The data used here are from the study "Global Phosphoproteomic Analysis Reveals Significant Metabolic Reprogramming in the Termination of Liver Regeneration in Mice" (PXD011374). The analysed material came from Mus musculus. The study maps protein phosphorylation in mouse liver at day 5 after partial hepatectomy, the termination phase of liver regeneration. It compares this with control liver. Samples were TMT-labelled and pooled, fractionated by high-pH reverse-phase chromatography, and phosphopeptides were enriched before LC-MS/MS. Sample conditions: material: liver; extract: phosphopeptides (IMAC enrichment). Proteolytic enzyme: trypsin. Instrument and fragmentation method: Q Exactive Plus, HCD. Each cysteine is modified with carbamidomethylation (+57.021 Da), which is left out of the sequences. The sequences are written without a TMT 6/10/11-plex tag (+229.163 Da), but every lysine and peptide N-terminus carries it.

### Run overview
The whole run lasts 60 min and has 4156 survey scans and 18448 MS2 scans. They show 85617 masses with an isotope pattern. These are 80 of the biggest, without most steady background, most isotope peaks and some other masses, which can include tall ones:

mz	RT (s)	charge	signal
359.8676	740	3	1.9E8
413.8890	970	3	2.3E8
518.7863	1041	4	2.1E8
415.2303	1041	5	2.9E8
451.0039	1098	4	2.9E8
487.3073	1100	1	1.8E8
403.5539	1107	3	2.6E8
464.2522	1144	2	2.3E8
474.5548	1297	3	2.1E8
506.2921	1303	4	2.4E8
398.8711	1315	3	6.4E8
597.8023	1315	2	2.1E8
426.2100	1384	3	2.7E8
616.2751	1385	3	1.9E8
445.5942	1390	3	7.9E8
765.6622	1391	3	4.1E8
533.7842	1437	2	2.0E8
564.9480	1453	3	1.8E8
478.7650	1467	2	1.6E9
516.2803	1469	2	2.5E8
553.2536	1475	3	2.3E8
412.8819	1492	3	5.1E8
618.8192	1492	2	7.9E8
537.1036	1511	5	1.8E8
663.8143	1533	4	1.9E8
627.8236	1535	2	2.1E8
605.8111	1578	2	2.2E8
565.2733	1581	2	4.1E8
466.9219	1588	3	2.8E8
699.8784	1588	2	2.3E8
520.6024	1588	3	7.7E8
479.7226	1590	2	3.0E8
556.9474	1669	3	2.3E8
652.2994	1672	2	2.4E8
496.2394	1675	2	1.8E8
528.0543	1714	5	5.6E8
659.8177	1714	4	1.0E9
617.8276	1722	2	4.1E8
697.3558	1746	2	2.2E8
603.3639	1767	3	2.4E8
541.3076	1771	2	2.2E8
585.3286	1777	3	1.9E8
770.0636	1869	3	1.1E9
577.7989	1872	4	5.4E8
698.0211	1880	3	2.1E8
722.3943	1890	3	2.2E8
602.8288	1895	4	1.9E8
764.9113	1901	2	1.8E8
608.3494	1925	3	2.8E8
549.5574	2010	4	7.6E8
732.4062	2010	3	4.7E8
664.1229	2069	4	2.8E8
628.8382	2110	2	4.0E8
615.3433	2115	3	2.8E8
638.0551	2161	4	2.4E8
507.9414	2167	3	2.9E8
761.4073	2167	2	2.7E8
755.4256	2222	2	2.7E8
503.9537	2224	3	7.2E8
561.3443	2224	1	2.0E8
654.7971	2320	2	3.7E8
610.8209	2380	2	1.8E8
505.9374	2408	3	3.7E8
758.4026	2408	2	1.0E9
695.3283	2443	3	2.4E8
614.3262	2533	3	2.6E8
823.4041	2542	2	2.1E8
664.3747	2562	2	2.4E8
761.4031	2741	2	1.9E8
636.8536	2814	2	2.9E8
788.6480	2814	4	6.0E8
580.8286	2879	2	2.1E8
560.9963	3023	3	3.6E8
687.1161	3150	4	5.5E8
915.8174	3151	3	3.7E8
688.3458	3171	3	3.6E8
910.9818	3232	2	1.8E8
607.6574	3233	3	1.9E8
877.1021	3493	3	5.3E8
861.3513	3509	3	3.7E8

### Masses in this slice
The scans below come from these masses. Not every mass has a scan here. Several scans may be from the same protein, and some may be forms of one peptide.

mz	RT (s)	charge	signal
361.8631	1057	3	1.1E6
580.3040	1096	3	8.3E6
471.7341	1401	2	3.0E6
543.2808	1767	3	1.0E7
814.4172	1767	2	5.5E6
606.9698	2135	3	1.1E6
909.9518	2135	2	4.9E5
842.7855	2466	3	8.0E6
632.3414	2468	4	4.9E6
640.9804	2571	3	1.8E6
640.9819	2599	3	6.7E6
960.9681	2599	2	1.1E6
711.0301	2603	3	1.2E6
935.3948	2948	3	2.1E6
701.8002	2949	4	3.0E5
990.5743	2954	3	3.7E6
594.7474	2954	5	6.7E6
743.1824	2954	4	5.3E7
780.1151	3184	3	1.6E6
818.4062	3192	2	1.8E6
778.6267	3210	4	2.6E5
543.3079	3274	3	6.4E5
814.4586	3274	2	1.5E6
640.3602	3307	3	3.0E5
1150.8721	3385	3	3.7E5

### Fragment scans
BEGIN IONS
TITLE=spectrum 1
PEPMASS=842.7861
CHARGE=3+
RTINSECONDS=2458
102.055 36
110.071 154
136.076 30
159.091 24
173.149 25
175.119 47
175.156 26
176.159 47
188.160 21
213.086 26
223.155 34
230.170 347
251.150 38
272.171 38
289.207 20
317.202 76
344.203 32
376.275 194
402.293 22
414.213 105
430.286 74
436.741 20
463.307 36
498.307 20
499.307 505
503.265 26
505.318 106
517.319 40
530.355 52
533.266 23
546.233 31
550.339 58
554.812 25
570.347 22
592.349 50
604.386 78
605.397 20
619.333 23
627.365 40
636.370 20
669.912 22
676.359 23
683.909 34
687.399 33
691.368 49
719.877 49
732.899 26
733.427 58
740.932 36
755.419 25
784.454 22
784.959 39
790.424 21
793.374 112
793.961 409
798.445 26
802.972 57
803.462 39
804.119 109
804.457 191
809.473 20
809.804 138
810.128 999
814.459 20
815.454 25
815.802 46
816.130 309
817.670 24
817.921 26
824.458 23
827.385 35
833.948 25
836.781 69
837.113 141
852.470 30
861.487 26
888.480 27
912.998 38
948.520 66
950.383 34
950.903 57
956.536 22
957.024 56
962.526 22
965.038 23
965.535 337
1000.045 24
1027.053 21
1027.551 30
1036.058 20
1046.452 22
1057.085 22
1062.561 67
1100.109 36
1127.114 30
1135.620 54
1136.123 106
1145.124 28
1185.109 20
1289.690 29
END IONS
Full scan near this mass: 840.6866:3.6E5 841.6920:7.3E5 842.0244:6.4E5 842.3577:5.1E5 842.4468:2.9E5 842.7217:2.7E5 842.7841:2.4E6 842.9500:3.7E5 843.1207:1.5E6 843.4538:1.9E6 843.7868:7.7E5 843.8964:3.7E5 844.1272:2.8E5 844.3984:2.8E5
Matches: {"SLS[Phospho]PGKENINSQEVEK": "almost certain, 99%"}
Ions assigned:
y1	376.28
y2	505.32
y3	604.39
y4	733.43
y5	861.49
y6	948.52
y7	1062.56
y9	1289.69
y13++	965.54
b1	317.20
b2	430.29
b6++	554.81
b7++	619.33
b8++	676.36
b9++	732.90
y13-H2O++	956.54
y13-NH3++	957.02
y14-H3PO4++	1000.05
b3-H3PO4	499.31
b7-H3PO4++	570.35
b8-H3PO4++	627.37
b9-H3PO4++	683.91
b10-H3PO4++	740.93
b13-H3PO4++	913.00
b14-H3PO4++	962.53
b15-H3PO4++	1027.05
a1	289.21
a2	402.29
p-H3PO4+++	810.13
p-H2O+++	836.78
p-NH3+++	837.11
int(PGKEN)	755.42
imm(E)	102.06
intact tag	230.17
b15-H3PO4++ M+1	1027.55

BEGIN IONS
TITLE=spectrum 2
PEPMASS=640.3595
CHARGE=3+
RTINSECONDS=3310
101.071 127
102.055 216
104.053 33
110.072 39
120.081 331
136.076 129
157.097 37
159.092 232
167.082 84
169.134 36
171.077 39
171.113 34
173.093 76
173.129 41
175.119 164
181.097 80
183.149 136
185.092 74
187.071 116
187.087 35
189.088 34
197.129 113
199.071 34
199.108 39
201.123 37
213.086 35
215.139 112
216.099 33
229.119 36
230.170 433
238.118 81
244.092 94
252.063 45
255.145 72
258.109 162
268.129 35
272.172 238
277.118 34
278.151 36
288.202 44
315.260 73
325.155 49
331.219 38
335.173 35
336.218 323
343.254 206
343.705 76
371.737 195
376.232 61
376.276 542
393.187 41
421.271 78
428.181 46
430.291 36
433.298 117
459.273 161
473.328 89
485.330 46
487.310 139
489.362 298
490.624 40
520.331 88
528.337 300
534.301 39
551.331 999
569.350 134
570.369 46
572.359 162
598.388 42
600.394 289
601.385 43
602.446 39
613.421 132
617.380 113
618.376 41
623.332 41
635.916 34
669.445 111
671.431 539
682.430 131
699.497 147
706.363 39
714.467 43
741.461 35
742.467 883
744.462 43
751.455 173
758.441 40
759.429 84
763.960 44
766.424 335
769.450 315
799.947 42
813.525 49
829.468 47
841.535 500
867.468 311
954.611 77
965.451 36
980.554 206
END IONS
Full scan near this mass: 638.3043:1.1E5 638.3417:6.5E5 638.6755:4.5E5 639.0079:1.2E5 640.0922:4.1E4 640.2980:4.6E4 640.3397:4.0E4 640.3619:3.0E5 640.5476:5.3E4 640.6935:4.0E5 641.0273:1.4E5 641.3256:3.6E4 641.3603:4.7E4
Matches: {"TGVLAAVLTSQPS[Phospho]IPR": "more likely than not, 80%", "TGVLAAVLTS[Phospho]QPSIPR": "less likely, 15%"}
Positional isomers that this scan does not fully resolve.
Ions assigned for the leading candidate:
y1	175.12
y2	272.17
y5++	325.16
y8	965.45
y14++	766.42
b1	331.22
b3	487.31
b4	600.39
b5	671.43
b6	742.47
b7	841.54
b8	954.61
y2-NH3	255.15
y5-H3PO4	551.33
y8-H3PO4	867.47
y9-H3PO4	980.55
imm(Q)	101.07
intact tag	230.17

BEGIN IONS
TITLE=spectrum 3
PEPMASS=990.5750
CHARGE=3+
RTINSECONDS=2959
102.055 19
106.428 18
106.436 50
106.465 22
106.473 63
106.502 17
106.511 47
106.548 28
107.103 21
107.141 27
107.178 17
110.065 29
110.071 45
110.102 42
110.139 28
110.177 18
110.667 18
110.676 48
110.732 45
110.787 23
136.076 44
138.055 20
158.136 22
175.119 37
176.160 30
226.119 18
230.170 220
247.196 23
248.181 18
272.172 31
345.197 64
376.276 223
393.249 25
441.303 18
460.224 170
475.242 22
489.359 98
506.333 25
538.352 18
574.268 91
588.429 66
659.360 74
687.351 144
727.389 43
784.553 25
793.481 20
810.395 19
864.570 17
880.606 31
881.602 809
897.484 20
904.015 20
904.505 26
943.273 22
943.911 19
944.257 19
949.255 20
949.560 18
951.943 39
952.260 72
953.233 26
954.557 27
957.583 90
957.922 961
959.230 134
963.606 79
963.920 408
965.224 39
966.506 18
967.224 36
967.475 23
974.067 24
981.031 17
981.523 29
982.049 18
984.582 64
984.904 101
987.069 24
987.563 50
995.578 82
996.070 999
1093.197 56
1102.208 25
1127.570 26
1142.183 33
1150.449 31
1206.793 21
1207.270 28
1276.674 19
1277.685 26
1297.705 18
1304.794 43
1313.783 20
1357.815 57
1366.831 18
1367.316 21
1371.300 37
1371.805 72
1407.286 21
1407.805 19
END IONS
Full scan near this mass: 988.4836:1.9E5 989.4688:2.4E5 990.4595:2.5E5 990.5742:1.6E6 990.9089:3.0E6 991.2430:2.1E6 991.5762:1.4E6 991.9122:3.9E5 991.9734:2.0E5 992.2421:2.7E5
Matches: {"DDNLPLTEAVRPKT[Phospho]PPVVIK": "almost certain, 99%"}
Ions assigned:
y1	376.28
y2	489.36
y3	588.43
y5	784.55
y6	881.60
y6++	441.30
y16++	1142.18
b1	345.20
b2	460.22
b3	574.27
b4	687.35
b6	897.48
b8	1127.57
b11++	727.39
b13++	954.56
y6-NH3	864.57
y16-H3PO4++	1093.20
b14-H3PO4++	996.07
a4	659.36
p-H3PO4+++	957.92
p-NH3+++	984.90
int(PPVV)	393.25
int(PPVVI)	506.33
imm(E)	102.06
intact tag	230.17

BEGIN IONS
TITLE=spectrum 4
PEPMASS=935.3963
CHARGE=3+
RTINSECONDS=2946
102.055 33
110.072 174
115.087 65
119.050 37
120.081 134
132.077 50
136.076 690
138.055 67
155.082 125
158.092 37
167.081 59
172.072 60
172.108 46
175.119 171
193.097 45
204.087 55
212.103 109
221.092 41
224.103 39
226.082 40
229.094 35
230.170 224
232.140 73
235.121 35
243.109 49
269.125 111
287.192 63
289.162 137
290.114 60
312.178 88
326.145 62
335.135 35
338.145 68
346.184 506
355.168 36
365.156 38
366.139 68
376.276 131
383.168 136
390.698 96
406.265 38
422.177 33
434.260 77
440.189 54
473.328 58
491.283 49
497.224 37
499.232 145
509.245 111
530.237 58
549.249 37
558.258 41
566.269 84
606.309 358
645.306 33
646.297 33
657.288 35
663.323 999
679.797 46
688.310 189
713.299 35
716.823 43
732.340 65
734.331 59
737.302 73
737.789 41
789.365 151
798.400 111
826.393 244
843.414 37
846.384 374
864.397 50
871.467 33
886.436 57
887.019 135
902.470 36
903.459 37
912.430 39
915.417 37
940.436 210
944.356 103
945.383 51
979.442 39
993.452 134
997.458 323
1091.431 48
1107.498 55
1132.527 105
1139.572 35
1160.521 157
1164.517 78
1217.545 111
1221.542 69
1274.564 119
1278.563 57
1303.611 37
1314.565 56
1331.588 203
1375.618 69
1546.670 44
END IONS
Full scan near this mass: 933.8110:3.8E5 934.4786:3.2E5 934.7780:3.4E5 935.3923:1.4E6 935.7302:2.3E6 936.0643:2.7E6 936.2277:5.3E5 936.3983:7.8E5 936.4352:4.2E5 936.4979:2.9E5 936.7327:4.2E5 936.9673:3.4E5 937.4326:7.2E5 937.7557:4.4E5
Matches: {"GFGDGYNGYGGGPGGGNFGGS[Phospho]PGYGGGR": "almost certain, 99%"}
Ions assigned:
y1	175.12
y2	232.14
y3	289.16
y4	346.18
y5	509.25
y6	566.27
y10	944.36
y11	1091.43
y16++	737.30
b1	287.19
b2	434.26
b3	491.28
b4	606.31
b6	826.39
b7	940.44
b8	997.46
b9	1160.52
b10	1217.55
b11	1274.56
b12	1331.59
y1-NH3	158.09
y7-NH3	646.30
y8-H3PO4	732.34
y9-H3PO4	789.37
y10-H3PO4	846.38
y11-H3PO4	993.45
y12-H3PO4	1107.50
y13-H3PO4	1164.52
y14-H3PO4	1221.54
y15-H3PO4	1278.56
y16-H3PO4	1375.62
y16-H3PO4++	688.31
y17-H3PO4++	716.82
y19-H3PO4	1546.67
b8-H2O	979.44
b12-NH3	1314.57
a2	406.27
a6	798.40
a9	1132.53
int(GP)	155.08
int(NG)	172.07
int(GY-CO)	193.10
int(GGP)	212.10
int(GY)	221.09
int(GGN)	229.09
int(GGGP)	269.13
int(GYN)	335.14
int(PGGGN)	383.17
int(PGGGNF)	530.24
imm(F)	120.08
imm(Y)	136.08
intact tag	230.17

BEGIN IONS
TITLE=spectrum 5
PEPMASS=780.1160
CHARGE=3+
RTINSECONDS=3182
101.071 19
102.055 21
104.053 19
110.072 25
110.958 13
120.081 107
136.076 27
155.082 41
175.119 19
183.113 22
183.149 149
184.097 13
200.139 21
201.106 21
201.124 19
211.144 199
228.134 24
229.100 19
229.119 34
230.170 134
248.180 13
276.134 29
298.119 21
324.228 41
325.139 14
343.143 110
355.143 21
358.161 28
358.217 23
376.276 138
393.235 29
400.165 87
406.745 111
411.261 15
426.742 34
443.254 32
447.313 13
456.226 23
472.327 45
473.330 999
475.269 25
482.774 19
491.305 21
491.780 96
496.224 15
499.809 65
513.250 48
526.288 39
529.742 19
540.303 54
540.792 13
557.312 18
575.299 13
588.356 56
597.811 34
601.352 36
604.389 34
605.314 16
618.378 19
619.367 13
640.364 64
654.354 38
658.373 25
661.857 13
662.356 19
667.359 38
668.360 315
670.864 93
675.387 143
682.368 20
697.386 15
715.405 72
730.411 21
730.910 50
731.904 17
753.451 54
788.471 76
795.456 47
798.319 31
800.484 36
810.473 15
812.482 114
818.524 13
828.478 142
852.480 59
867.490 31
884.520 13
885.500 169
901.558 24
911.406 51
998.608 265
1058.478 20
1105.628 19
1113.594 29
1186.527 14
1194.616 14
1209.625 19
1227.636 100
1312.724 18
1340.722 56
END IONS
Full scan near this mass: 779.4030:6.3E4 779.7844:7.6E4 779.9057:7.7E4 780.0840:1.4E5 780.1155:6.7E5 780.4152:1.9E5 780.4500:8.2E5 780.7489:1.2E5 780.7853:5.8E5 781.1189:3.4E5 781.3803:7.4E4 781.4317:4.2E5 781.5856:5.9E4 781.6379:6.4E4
Matches: unknown

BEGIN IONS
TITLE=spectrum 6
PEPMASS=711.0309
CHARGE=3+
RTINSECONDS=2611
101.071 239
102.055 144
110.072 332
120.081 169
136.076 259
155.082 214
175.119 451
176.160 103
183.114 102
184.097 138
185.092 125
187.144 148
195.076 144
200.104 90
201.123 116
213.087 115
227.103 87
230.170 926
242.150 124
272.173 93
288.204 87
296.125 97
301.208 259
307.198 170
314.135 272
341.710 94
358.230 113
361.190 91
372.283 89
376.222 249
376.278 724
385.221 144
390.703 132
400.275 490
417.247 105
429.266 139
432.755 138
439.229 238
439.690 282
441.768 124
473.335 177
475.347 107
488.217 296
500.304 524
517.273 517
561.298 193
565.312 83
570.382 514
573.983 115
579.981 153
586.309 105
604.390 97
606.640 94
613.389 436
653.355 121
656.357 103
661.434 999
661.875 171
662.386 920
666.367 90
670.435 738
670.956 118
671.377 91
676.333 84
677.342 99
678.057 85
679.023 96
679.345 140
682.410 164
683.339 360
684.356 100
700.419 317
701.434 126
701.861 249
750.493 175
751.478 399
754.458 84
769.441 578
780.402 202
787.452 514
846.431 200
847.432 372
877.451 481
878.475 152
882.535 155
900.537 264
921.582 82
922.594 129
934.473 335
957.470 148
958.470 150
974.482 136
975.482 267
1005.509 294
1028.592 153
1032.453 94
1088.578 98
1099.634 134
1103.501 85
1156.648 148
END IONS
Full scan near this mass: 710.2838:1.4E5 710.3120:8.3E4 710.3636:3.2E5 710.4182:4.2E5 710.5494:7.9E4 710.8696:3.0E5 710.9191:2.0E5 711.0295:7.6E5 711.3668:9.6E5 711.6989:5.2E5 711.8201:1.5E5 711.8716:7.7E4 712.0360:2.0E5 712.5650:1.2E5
Matches: {"QAALSSLQAGPPPS[Phospho]PSTGR": "almost certain, 98%"}
Ions assigned:
y1	175.12
y5	517.27
y8++	439.69
y9++	488.22
y10	1032.45
y11	1103.50
b1	358.23
b2	429.27
b3	500.30
b4	613.39
b5	700.42
b6	787.45
b7	900.54
b8	1028.59
b9	1099.63
b10	1156.65
y7-H3PO4	683.34
y8-H3PO4	780.40
y8-H3PO4++	390.70
y9-H3PO4	877.45
y9-H3PO4++	439.23
y10-H3PO4	934.47
y11-H3PO4	1005.51
b5-H2O	682.41
b6-H2O	769.44
b7-H2O	882.54
imm(Q)	101.07
intact tag	230.17

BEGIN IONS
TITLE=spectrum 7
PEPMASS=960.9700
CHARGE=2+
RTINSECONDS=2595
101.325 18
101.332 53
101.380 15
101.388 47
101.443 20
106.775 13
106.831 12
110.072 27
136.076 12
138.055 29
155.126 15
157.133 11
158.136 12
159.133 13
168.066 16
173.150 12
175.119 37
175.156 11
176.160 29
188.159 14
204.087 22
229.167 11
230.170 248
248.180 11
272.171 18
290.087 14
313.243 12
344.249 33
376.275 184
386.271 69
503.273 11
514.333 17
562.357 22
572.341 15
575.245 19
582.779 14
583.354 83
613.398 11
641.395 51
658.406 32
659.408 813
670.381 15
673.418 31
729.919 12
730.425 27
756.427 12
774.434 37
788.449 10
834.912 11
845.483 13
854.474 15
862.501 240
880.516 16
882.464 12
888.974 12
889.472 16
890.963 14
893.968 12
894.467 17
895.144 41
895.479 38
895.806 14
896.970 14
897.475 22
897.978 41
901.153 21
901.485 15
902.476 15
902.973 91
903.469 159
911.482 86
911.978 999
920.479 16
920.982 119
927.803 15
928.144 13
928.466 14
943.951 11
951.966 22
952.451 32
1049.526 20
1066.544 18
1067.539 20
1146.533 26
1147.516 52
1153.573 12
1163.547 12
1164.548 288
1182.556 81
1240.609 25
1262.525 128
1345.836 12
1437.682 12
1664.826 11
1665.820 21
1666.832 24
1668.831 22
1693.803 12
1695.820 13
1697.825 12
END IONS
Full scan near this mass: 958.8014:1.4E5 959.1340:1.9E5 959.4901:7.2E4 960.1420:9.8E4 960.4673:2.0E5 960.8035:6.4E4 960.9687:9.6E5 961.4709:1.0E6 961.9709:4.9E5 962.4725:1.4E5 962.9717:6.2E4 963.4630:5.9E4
Matches: {"RQS[Phospho]SSYEDPWK": "highly likely, 90%", "RQSS[Phospho]SYEDPWK": "less likely, 5%"}
Positional isomers that this scan does not fully resolve.
Ions assigned for the leading candidate:
y1	376.28
y2	562.36
y3	659.41
y4	774.43
y5	903.47
y6	1066.54
y7	1153.57
y8	1240.61
b1	386.27
b2	514.33
b7	1147.52
b8	1262.53
y3-H2O	641.40
y4-H2O	756.43
y10-H3PO4	1437.68
b3-H3PO4	583.35
b4-H3PO4	670.38
b6-H3PO4	920.48
b7-H3PO4	1049.53
b8-H3PO4	1164.55
b8-H3PO4++	582.78
p-H3PO4++	911.98
p-H2O++	951.97
p-NH3++	952.45
imm(Y)	136.08
intact tag	230.17
y6 M+1	1067.54

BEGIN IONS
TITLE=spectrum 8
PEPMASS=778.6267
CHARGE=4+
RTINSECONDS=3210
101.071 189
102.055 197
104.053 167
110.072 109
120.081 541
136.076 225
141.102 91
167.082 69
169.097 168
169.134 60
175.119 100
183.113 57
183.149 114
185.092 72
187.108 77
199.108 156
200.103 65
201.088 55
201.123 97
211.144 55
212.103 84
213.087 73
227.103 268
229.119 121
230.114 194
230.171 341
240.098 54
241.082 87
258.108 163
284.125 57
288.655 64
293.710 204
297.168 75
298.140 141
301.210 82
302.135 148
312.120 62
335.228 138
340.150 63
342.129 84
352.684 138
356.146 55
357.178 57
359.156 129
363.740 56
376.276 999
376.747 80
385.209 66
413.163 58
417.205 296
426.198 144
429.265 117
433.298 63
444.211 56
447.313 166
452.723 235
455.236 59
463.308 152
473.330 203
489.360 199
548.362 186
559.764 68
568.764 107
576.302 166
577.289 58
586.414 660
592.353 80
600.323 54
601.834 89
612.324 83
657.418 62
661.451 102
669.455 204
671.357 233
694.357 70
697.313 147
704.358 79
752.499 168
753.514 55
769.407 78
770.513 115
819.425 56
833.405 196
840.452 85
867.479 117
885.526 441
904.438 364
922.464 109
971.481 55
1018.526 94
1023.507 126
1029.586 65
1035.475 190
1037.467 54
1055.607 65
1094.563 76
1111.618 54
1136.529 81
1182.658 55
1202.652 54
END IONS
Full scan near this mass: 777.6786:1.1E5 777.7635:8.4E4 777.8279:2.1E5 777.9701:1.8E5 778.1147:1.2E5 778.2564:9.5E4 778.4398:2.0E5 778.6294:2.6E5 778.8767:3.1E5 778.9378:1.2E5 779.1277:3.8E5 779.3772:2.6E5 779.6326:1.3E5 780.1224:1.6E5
Matches: {"AQM[Oxidation]QEAMTQEVSDVFSDTTT[Phospho]PIK": "highly likely, 85%"}
Ions assigned:
y1	376.28
y2	489.36
y3	586.41
y3++	293.71
b1	301.21
b2	429.27
b3	576.30
b4	704.36
b5	833.41
b6	904.44
b7	1035.48
b8	1136.53
y4-H3PO4	669.46
y4-H3PO4++	335.23
y8-H2O++	577.29
b5-CH4SO	769.41
b7-CH4SO	971.48
int(VSD-H2O)	284.13
int(VSD)	302.14
int(QEV)	357.18
int(TQE)	359.16
int(QEVS)	444.21
imm(Q)	101.07
imm(E)	102.06
imm(M)	104.05
imm(F)	120.08
intact tag	230.17

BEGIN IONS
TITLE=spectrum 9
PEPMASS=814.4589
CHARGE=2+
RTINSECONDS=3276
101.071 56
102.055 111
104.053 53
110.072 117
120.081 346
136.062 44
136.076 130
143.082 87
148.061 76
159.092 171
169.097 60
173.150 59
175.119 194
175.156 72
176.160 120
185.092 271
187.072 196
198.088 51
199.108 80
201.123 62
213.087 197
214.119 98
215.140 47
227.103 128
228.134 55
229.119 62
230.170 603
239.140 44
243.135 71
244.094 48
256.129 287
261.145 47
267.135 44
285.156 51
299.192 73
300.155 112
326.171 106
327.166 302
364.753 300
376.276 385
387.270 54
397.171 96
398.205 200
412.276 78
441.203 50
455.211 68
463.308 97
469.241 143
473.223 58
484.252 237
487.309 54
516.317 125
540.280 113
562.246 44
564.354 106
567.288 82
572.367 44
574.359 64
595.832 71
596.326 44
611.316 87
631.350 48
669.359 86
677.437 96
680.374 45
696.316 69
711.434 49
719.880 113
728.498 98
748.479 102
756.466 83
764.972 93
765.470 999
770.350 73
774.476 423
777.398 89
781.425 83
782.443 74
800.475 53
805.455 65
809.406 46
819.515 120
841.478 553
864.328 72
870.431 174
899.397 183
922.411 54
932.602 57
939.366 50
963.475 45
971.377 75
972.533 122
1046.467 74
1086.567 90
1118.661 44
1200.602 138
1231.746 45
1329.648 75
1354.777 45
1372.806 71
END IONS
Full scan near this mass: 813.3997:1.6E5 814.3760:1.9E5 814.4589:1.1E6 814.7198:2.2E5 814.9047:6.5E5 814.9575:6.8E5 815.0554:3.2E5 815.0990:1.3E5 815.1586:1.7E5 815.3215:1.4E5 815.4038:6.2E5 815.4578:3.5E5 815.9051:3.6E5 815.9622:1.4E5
Matches: {"S[Phospho]LGEIAALTSK": "almost certain, 99%"}
Ions assigned:
y1	376.28
y2	463.31
y3	564.35
y4	677.44
y5	748.48
y6	819.52
y7	932.60
y9	1118.66
y10	1231.75
b1	397.17
b4	696.32
b5	809.41
b2-H3PO4	412.28
b5-H3PO4	711.43
p-H3PO4++	765.47
p-H2O++	805.46
int(LGE)	300.16
imm(E)	102.06
intact tag	230.17

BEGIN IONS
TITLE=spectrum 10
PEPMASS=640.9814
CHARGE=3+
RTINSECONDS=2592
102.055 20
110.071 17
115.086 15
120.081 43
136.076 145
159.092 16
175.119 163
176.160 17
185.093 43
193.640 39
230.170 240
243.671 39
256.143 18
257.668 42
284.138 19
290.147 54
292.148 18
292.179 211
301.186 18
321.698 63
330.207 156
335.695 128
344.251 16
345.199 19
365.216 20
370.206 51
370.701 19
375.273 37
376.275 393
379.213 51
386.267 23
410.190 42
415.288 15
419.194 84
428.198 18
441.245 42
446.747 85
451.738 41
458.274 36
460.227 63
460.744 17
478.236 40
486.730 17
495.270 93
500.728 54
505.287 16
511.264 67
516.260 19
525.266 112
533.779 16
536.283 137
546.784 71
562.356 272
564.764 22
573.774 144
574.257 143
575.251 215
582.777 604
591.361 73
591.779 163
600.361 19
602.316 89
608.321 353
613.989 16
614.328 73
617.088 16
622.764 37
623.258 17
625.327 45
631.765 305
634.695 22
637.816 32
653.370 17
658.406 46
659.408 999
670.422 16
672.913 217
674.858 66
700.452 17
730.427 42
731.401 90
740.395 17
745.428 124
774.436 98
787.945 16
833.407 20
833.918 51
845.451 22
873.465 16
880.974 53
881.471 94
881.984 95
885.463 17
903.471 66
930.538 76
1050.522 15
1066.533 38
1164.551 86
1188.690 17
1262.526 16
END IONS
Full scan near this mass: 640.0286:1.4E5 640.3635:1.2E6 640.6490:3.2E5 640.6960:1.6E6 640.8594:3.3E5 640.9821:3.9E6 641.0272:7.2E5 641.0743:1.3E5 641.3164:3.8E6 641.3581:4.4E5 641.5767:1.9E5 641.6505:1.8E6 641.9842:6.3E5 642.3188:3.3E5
The same neutral mass as scan 7, in a different charge state and at about the same time. The peaks in common include that scan's b1, b8, y1, y2, y3, y4, y5 and y6.
Matches: {"RQS[Phospho]SSYEDPWK": "more likely than not, 75%", "RQSS[Phospho]SYEDPWK": "less likely, 25%"}
Positional isomers that this scan does not fully resolve.
Ions assigned for the leading candidate:
y1	376.28
y2	562.36
y3	659.41
y3++	330.21
y4	774.44
y5	903.47
y6	1066.53
y6++	533.78
b1	386.27
b1++	193.64
b2++	257.67
b5++	428.20
b7++	574.26
b8	1262.53
b8++	631.77
y3-NH3++	321.70
y5-H2O	885.46
b3-H3PO4++	292.18
b4-H3PO4++	335.70
b5-H3PO4++	379.21
b5-H2O++	419.19
b6-H3PO4++	460.74
b6-H2O++	500.73
b7-H3PO4++	525.27
b8-H3PO4	1164.55
b8-H3PO4++	582.78
b8-H2O++	622.76
b8-NH3++	623.26
p-H3PO4+++	608.32
int(PW-CO)	256.14
int(PW)	284.14
imm(E)	102.06
imm(Y)	136.08
imm(W)	159.09
intact tag	230.17

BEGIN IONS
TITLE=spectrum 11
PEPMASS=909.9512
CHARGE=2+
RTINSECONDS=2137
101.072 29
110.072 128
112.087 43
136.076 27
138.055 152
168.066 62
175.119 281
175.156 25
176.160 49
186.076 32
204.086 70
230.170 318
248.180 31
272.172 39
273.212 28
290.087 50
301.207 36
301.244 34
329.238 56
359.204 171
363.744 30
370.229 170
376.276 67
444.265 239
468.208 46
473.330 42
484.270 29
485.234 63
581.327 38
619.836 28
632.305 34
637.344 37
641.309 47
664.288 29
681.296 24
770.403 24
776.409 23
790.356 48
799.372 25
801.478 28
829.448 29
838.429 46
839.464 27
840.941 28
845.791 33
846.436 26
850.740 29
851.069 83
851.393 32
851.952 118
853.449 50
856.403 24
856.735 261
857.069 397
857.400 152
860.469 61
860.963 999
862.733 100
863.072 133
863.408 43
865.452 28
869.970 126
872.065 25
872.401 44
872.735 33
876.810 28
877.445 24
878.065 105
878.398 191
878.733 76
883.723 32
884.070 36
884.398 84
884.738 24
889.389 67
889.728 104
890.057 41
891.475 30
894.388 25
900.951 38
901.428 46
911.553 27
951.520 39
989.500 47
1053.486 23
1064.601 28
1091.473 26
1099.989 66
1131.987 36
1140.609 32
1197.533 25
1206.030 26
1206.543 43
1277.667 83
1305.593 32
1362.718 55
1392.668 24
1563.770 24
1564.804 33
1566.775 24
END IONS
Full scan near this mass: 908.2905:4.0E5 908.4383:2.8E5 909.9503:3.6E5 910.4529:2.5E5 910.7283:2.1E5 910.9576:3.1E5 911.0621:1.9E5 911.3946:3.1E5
Matches: {"VDHGAEIITQS[Phospho]PSR": "highly likely, 90%", "VDHGAEIIT[Phospho]QSPSR": "less likely, 10%"}
Positional isomers that this scan does not fully resolve.
Ions assigned for the leading candidate:
y1	175.12
y3	359.20
b1	329.24
b2	444.27
b3	581.33
b6	838.43
b7	951.52
b8	1064.60
y11-H3PO4	1140.61
y12-H3PO4	1277.67
y13-H3PO4	1392.67
b11-H3PO4	1362.72
a1	301.24
p-H3PO4++	860.96
p-H2O++	900.95
p-NH3++	901.43
imm(Q)	101.07
imm(H)	110.07
imm(R-NH3)	112.09
intact tag	230.17

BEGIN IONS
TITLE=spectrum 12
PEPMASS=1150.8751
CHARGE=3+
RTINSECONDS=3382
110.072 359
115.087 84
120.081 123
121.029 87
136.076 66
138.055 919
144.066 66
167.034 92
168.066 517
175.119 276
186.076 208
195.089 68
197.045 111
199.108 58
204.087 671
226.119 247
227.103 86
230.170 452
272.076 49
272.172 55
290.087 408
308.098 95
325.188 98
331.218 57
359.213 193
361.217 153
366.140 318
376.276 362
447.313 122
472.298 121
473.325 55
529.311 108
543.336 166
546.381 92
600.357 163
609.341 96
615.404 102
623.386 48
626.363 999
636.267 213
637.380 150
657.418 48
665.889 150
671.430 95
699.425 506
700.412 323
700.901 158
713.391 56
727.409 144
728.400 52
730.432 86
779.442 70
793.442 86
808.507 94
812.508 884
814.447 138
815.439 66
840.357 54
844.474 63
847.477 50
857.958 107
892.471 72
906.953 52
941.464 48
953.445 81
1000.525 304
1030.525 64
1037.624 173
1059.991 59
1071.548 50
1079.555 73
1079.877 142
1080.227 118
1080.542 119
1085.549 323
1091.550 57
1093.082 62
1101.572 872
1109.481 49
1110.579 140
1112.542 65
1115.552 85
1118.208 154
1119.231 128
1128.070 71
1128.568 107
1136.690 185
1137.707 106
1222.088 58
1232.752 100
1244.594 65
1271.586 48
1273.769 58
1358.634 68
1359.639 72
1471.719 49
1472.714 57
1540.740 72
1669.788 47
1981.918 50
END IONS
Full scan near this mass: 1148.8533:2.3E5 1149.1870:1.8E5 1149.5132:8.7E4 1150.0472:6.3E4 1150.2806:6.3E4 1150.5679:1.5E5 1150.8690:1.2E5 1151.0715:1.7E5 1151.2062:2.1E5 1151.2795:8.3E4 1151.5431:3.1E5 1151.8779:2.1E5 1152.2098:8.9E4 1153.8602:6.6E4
Matches: {"ELAGVLPQVHGS[Phospho]WES[Phospho]LNEDWSTPPASVR": "almost certain, 99%"}
Ions assigned:
y1	175.12
y3	361.22
y5	529.31
y6	626.36
y7	727.41
y8	814.45
y9	1000.53
y10	1115.55
y11	1244.59
y12	1358.63
y13	1471.72
b1	359.21
b2	472.30
b3	543.34
b4	600.36
b5	699.43
b6	812.51
b8	1037.62
b9	1136.69
b10++	637.38
b11++	665.89
b14++	906.95
y6-NH3	609.34
y14-H3PO4	1540.74
y15-H3PO4	1669.79
b13-H3PO4++	793.44
b14-H3PO4++	857.96
b15-H3PO4++	941.46
a1	331.22
a5	671.43
p-H3PO4+++	1118.21
int(PQV)	325.19
imm(H)	110.07
intact tag	230.17
y12 M+1	1359.64
y13 M+1	1472.71

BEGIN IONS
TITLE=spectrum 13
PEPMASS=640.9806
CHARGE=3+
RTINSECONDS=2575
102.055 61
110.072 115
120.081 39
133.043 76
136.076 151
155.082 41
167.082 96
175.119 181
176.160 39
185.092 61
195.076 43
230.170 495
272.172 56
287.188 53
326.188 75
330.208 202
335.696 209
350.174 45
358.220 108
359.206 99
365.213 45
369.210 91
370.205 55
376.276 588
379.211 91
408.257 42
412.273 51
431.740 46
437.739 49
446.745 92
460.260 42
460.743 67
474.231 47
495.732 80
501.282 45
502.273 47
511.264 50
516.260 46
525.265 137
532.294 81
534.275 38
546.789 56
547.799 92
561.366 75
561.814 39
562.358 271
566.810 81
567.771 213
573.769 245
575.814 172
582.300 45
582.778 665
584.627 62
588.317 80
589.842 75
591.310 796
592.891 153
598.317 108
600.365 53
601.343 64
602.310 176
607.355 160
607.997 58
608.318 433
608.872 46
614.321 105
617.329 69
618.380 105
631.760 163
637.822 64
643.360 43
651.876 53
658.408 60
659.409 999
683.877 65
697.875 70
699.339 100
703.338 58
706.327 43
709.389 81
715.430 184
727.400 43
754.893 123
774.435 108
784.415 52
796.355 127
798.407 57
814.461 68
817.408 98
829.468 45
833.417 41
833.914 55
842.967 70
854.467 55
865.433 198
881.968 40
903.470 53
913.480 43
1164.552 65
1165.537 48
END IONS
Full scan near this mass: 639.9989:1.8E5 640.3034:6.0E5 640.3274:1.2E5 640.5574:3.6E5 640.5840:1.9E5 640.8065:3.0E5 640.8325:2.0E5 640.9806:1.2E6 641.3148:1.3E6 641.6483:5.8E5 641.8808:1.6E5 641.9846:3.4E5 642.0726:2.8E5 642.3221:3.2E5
Same neutral mass as scan 7, at another charge and at about the same time. A modification may sit on another residue here, which would move the fragments between the two sites. Recurring here: that scan's y1, y2, y3, y4 and y5.
Matches: {"RQSS[Phospho]SYEDPWK": "more likely than not, 75%", "RQS[Phospho]SSYEDPWK": "less likely, 25%"}
Positional isomers that this scan does not fully resolve.
Ions assigned for the leading candidate:
y1	376.28
y2	562.36
y3	659.41
y3++	330.21
y4	774.44
y5	903.47
b8++	631.76
b4-H3PO4++	335.70
b5-H3PO4++	379.21
b6-H3PO4++	460.74
b7-H3PO4++	525.27
b8-H3PO4	1164.55
b8-H3PO4++	582.78
p-H3PO4+++	608.32
imm(E)	102.06
imm(Y)	136.08
intact tag	230.17

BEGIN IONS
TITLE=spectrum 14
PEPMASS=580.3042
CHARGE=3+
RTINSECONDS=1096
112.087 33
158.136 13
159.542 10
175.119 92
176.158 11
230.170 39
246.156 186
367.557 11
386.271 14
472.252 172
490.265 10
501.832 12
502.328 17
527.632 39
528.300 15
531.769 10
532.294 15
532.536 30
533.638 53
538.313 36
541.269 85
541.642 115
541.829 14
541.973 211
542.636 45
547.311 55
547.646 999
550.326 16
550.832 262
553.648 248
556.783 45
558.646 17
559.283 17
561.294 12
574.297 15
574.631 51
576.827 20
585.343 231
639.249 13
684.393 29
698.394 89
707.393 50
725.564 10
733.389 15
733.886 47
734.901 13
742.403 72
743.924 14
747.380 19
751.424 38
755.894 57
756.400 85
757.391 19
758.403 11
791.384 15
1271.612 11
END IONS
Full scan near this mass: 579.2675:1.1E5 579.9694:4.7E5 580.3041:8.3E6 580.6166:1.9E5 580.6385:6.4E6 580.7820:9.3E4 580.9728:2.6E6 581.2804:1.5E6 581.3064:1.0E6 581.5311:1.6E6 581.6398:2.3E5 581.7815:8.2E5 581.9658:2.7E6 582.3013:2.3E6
Matches: {"RQGKGDS[Phospho]PEAR": "almost certain, 99%"}
Ions assigned:
y1	175.12
y2	246.16
y4	472.25
y5	639.25
b1	386.27
b6++	550.83
b9++	747.38
y5-H3PO4	541.27
b6-H2O++	541.83
b7-H3PO4++	585.34
b9-H3PO4++	698.39
p-H3PO4+++	547.65
p-H2O+++	574.30
p-NH3+++	574.63
imm(R-NH3)	112.09
intact tag	230.17

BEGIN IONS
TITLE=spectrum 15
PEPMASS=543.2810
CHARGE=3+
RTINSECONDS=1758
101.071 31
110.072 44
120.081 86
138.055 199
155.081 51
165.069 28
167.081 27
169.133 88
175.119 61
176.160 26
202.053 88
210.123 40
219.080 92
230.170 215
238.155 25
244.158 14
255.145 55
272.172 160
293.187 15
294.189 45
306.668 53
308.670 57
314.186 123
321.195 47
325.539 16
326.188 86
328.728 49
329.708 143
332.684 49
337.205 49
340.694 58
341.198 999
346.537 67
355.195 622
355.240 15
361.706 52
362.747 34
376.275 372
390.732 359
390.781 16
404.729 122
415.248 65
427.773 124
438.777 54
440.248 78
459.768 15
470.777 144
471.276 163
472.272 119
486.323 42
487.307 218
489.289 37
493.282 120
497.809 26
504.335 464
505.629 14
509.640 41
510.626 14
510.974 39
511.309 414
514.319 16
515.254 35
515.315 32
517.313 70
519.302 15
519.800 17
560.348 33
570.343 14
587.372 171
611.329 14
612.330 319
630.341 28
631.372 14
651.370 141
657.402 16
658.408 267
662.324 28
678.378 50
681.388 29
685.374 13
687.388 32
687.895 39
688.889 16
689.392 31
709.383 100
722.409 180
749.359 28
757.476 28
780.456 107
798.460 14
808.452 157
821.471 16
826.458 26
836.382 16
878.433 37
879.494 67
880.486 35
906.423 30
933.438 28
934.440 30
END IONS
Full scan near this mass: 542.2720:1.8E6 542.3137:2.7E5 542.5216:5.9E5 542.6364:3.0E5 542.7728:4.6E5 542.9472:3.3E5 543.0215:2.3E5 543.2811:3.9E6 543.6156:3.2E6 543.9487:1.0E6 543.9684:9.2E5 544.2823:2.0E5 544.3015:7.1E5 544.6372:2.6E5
Matches: {"GQGAS[Phospho]PVAM[Oxidation]QK": "almost certain, 99%"}
Ions assigned:
y1	376.28
y2	504.34
y3	651.37
y3++	326.19
y4	722.41
y4++	361.71
y5	821.47
y6++	459.77
b2	415.25
b3	472.27
b7	906.42
y2-H2O	486.32
y2-NH3	487.31
y2-NH3++	244.16
y3-CH4SO	587.37
y3-CH4SO++	294.19
y4-CH4SO	658.41
y4-CH4SO++	329.71
y5-CH4SO	757.48
y10-H2O++	662.32
b5-H3PO4	612.33
b6-H3PO4	709.38
b7-H3PO4	808.45
b8-H3PO4	879.49
a7	878.43
p-H3PO4+++	510.63
imm(Q)	101.07
intact tag	230.17

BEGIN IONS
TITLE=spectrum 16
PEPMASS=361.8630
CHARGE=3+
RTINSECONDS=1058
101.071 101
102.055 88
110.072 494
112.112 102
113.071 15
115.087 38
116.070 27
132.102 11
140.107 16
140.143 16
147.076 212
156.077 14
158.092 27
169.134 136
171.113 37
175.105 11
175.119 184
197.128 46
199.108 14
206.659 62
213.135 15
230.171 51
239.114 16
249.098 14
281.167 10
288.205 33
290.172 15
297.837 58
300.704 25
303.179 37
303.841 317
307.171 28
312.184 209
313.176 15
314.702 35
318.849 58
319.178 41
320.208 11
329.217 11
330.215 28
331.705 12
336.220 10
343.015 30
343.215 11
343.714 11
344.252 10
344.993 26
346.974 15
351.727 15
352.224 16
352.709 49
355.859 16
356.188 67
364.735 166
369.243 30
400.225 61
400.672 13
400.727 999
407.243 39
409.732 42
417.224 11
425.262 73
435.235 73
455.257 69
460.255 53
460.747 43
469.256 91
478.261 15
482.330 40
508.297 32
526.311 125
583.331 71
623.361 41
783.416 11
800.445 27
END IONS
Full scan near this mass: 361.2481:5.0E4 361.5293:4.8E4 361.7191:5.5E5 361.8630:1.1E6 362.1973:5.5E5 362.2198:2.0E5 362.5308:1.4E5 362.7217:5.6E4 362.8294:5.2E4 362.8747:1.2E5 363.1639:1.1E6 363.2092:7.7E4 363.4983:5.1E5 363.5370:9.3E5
Matches: {"RIEGDHQ": "about even, 45%", "RLEGDHQ": "about even, 45%"}
Leucine and isoleucine cannot be told apart here.
Ions assigned for the leading candidate:
y1	147.08
b3++	314.70
b4++	343.22
b5	800.45
b5++	400.73
b6++	469.26
b2-NH3	482.33
b5-NH3	783.42
b6-H2O++	460.26
b6-NH3++	460.75
p-H2O+++	355.86
p-NH3+++	356.19
imm(Q)	101.07
imm(E)	102.06
imm(H)	110.07
intact tag	230.17

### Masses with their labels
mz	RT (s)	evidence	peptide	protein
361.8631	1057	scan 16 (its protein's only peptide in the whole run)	RIEGDHQ (I or L uncertain)	Skint2 (or a close relative) (rests on one peptide)
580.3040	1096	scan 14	RQGKGDS[Phospho]PEAR	Vcl
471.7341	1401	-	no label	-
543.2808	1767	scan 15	GQGAS[Phospho]PVAM[Oxidation]QK	Vcl
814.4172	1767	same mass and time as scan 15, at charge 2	GQGAS[Phospho]PVAM[Oxidation]QK	Vcl
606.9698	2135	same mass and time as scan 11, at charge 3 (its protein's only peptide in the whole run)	VDHGAEIITQS[Phospho]PSR (site uncertain)	Map2 (rests on one peptide)
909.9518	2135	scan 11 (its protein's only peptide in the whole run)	VDHGAEIITQS[Phospho]PSR (site uncertain)	Map2 (rests on one peptide)
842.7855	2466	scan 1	SLS[Phospho]PGKENINSQEVEK	Pnn
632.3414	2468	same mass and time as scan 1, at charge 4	SLS[Phospho]PGKENINSQEVEK	Pnn
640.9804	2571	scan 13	RQSS[Phospho]SYEDPWK (site uncertain)	Reps1
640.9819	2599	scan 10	RQS[Phospho]SSYEDPWK (site uncertain)	Reps1
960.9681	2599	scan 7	RQS[Phospho]SSYEDPWK (site uncertain)	Reps1
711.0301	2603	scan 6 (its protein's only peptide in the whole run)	QAALSSLQAGPPPS[Phospho]PSTGR	Exoc3l1 (rests on one peptide)
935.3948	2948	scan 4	GFGDGYNGYGGGPGGGNFGGS[Phospho]PGYGGGR	Hnrnpa2b1
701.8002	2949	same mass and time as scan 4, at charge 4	GFGDGYNGYGGGPGGGNFGGS[Phospho]PGYGGGR	Hnrnpa2b1
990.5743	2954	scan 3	DDNLPLTEAVRPKT[Phospho]PPVVIK	Syap1
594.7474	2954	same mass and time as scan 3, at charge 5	DDNLPLTEAVRPKT[Phospho]PPVVIK	Syap1
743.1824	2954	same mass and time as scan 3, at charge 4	DDNLPLTEAVRPKT[Phospho]PPVVIK	Syap1
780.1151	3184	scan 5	no label	-
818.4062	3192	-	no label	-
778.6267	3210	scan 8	AQM[Oxidation]QEAMTQEVSDVFSDTTT[Phospho]PIK	Vcl
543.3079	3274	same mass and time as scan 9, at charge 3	S[Phospho]LGEIAALTSK	Vcl
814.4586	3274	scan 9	S[Phospho]LGEIAALTSK	Vcl
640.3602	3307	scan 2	TGVLAAVLTSQPS[Phospho]IPR (site uncertain)	Reps1
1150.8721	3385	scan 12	ELAGVLPQVHGS[Phospho]WES[Phospho]LNEDWSTPPASVR	Cdc42ep1

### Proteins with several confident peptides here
- Scans 2, 7, 10 and 13: 2 peptides of RalBP1-associated Eps domain-containing protein 1 (Reps1, O54916). These scans cover residues 270-280 and 723-738 of its 795 residues.
- Scans 8, 9, 14 and 15: 4 peptides of Vinculin (Vcl, Q64727). These scans cover residues 342-352, 434-444, 450-460 and 585-607 of its 1066 residues.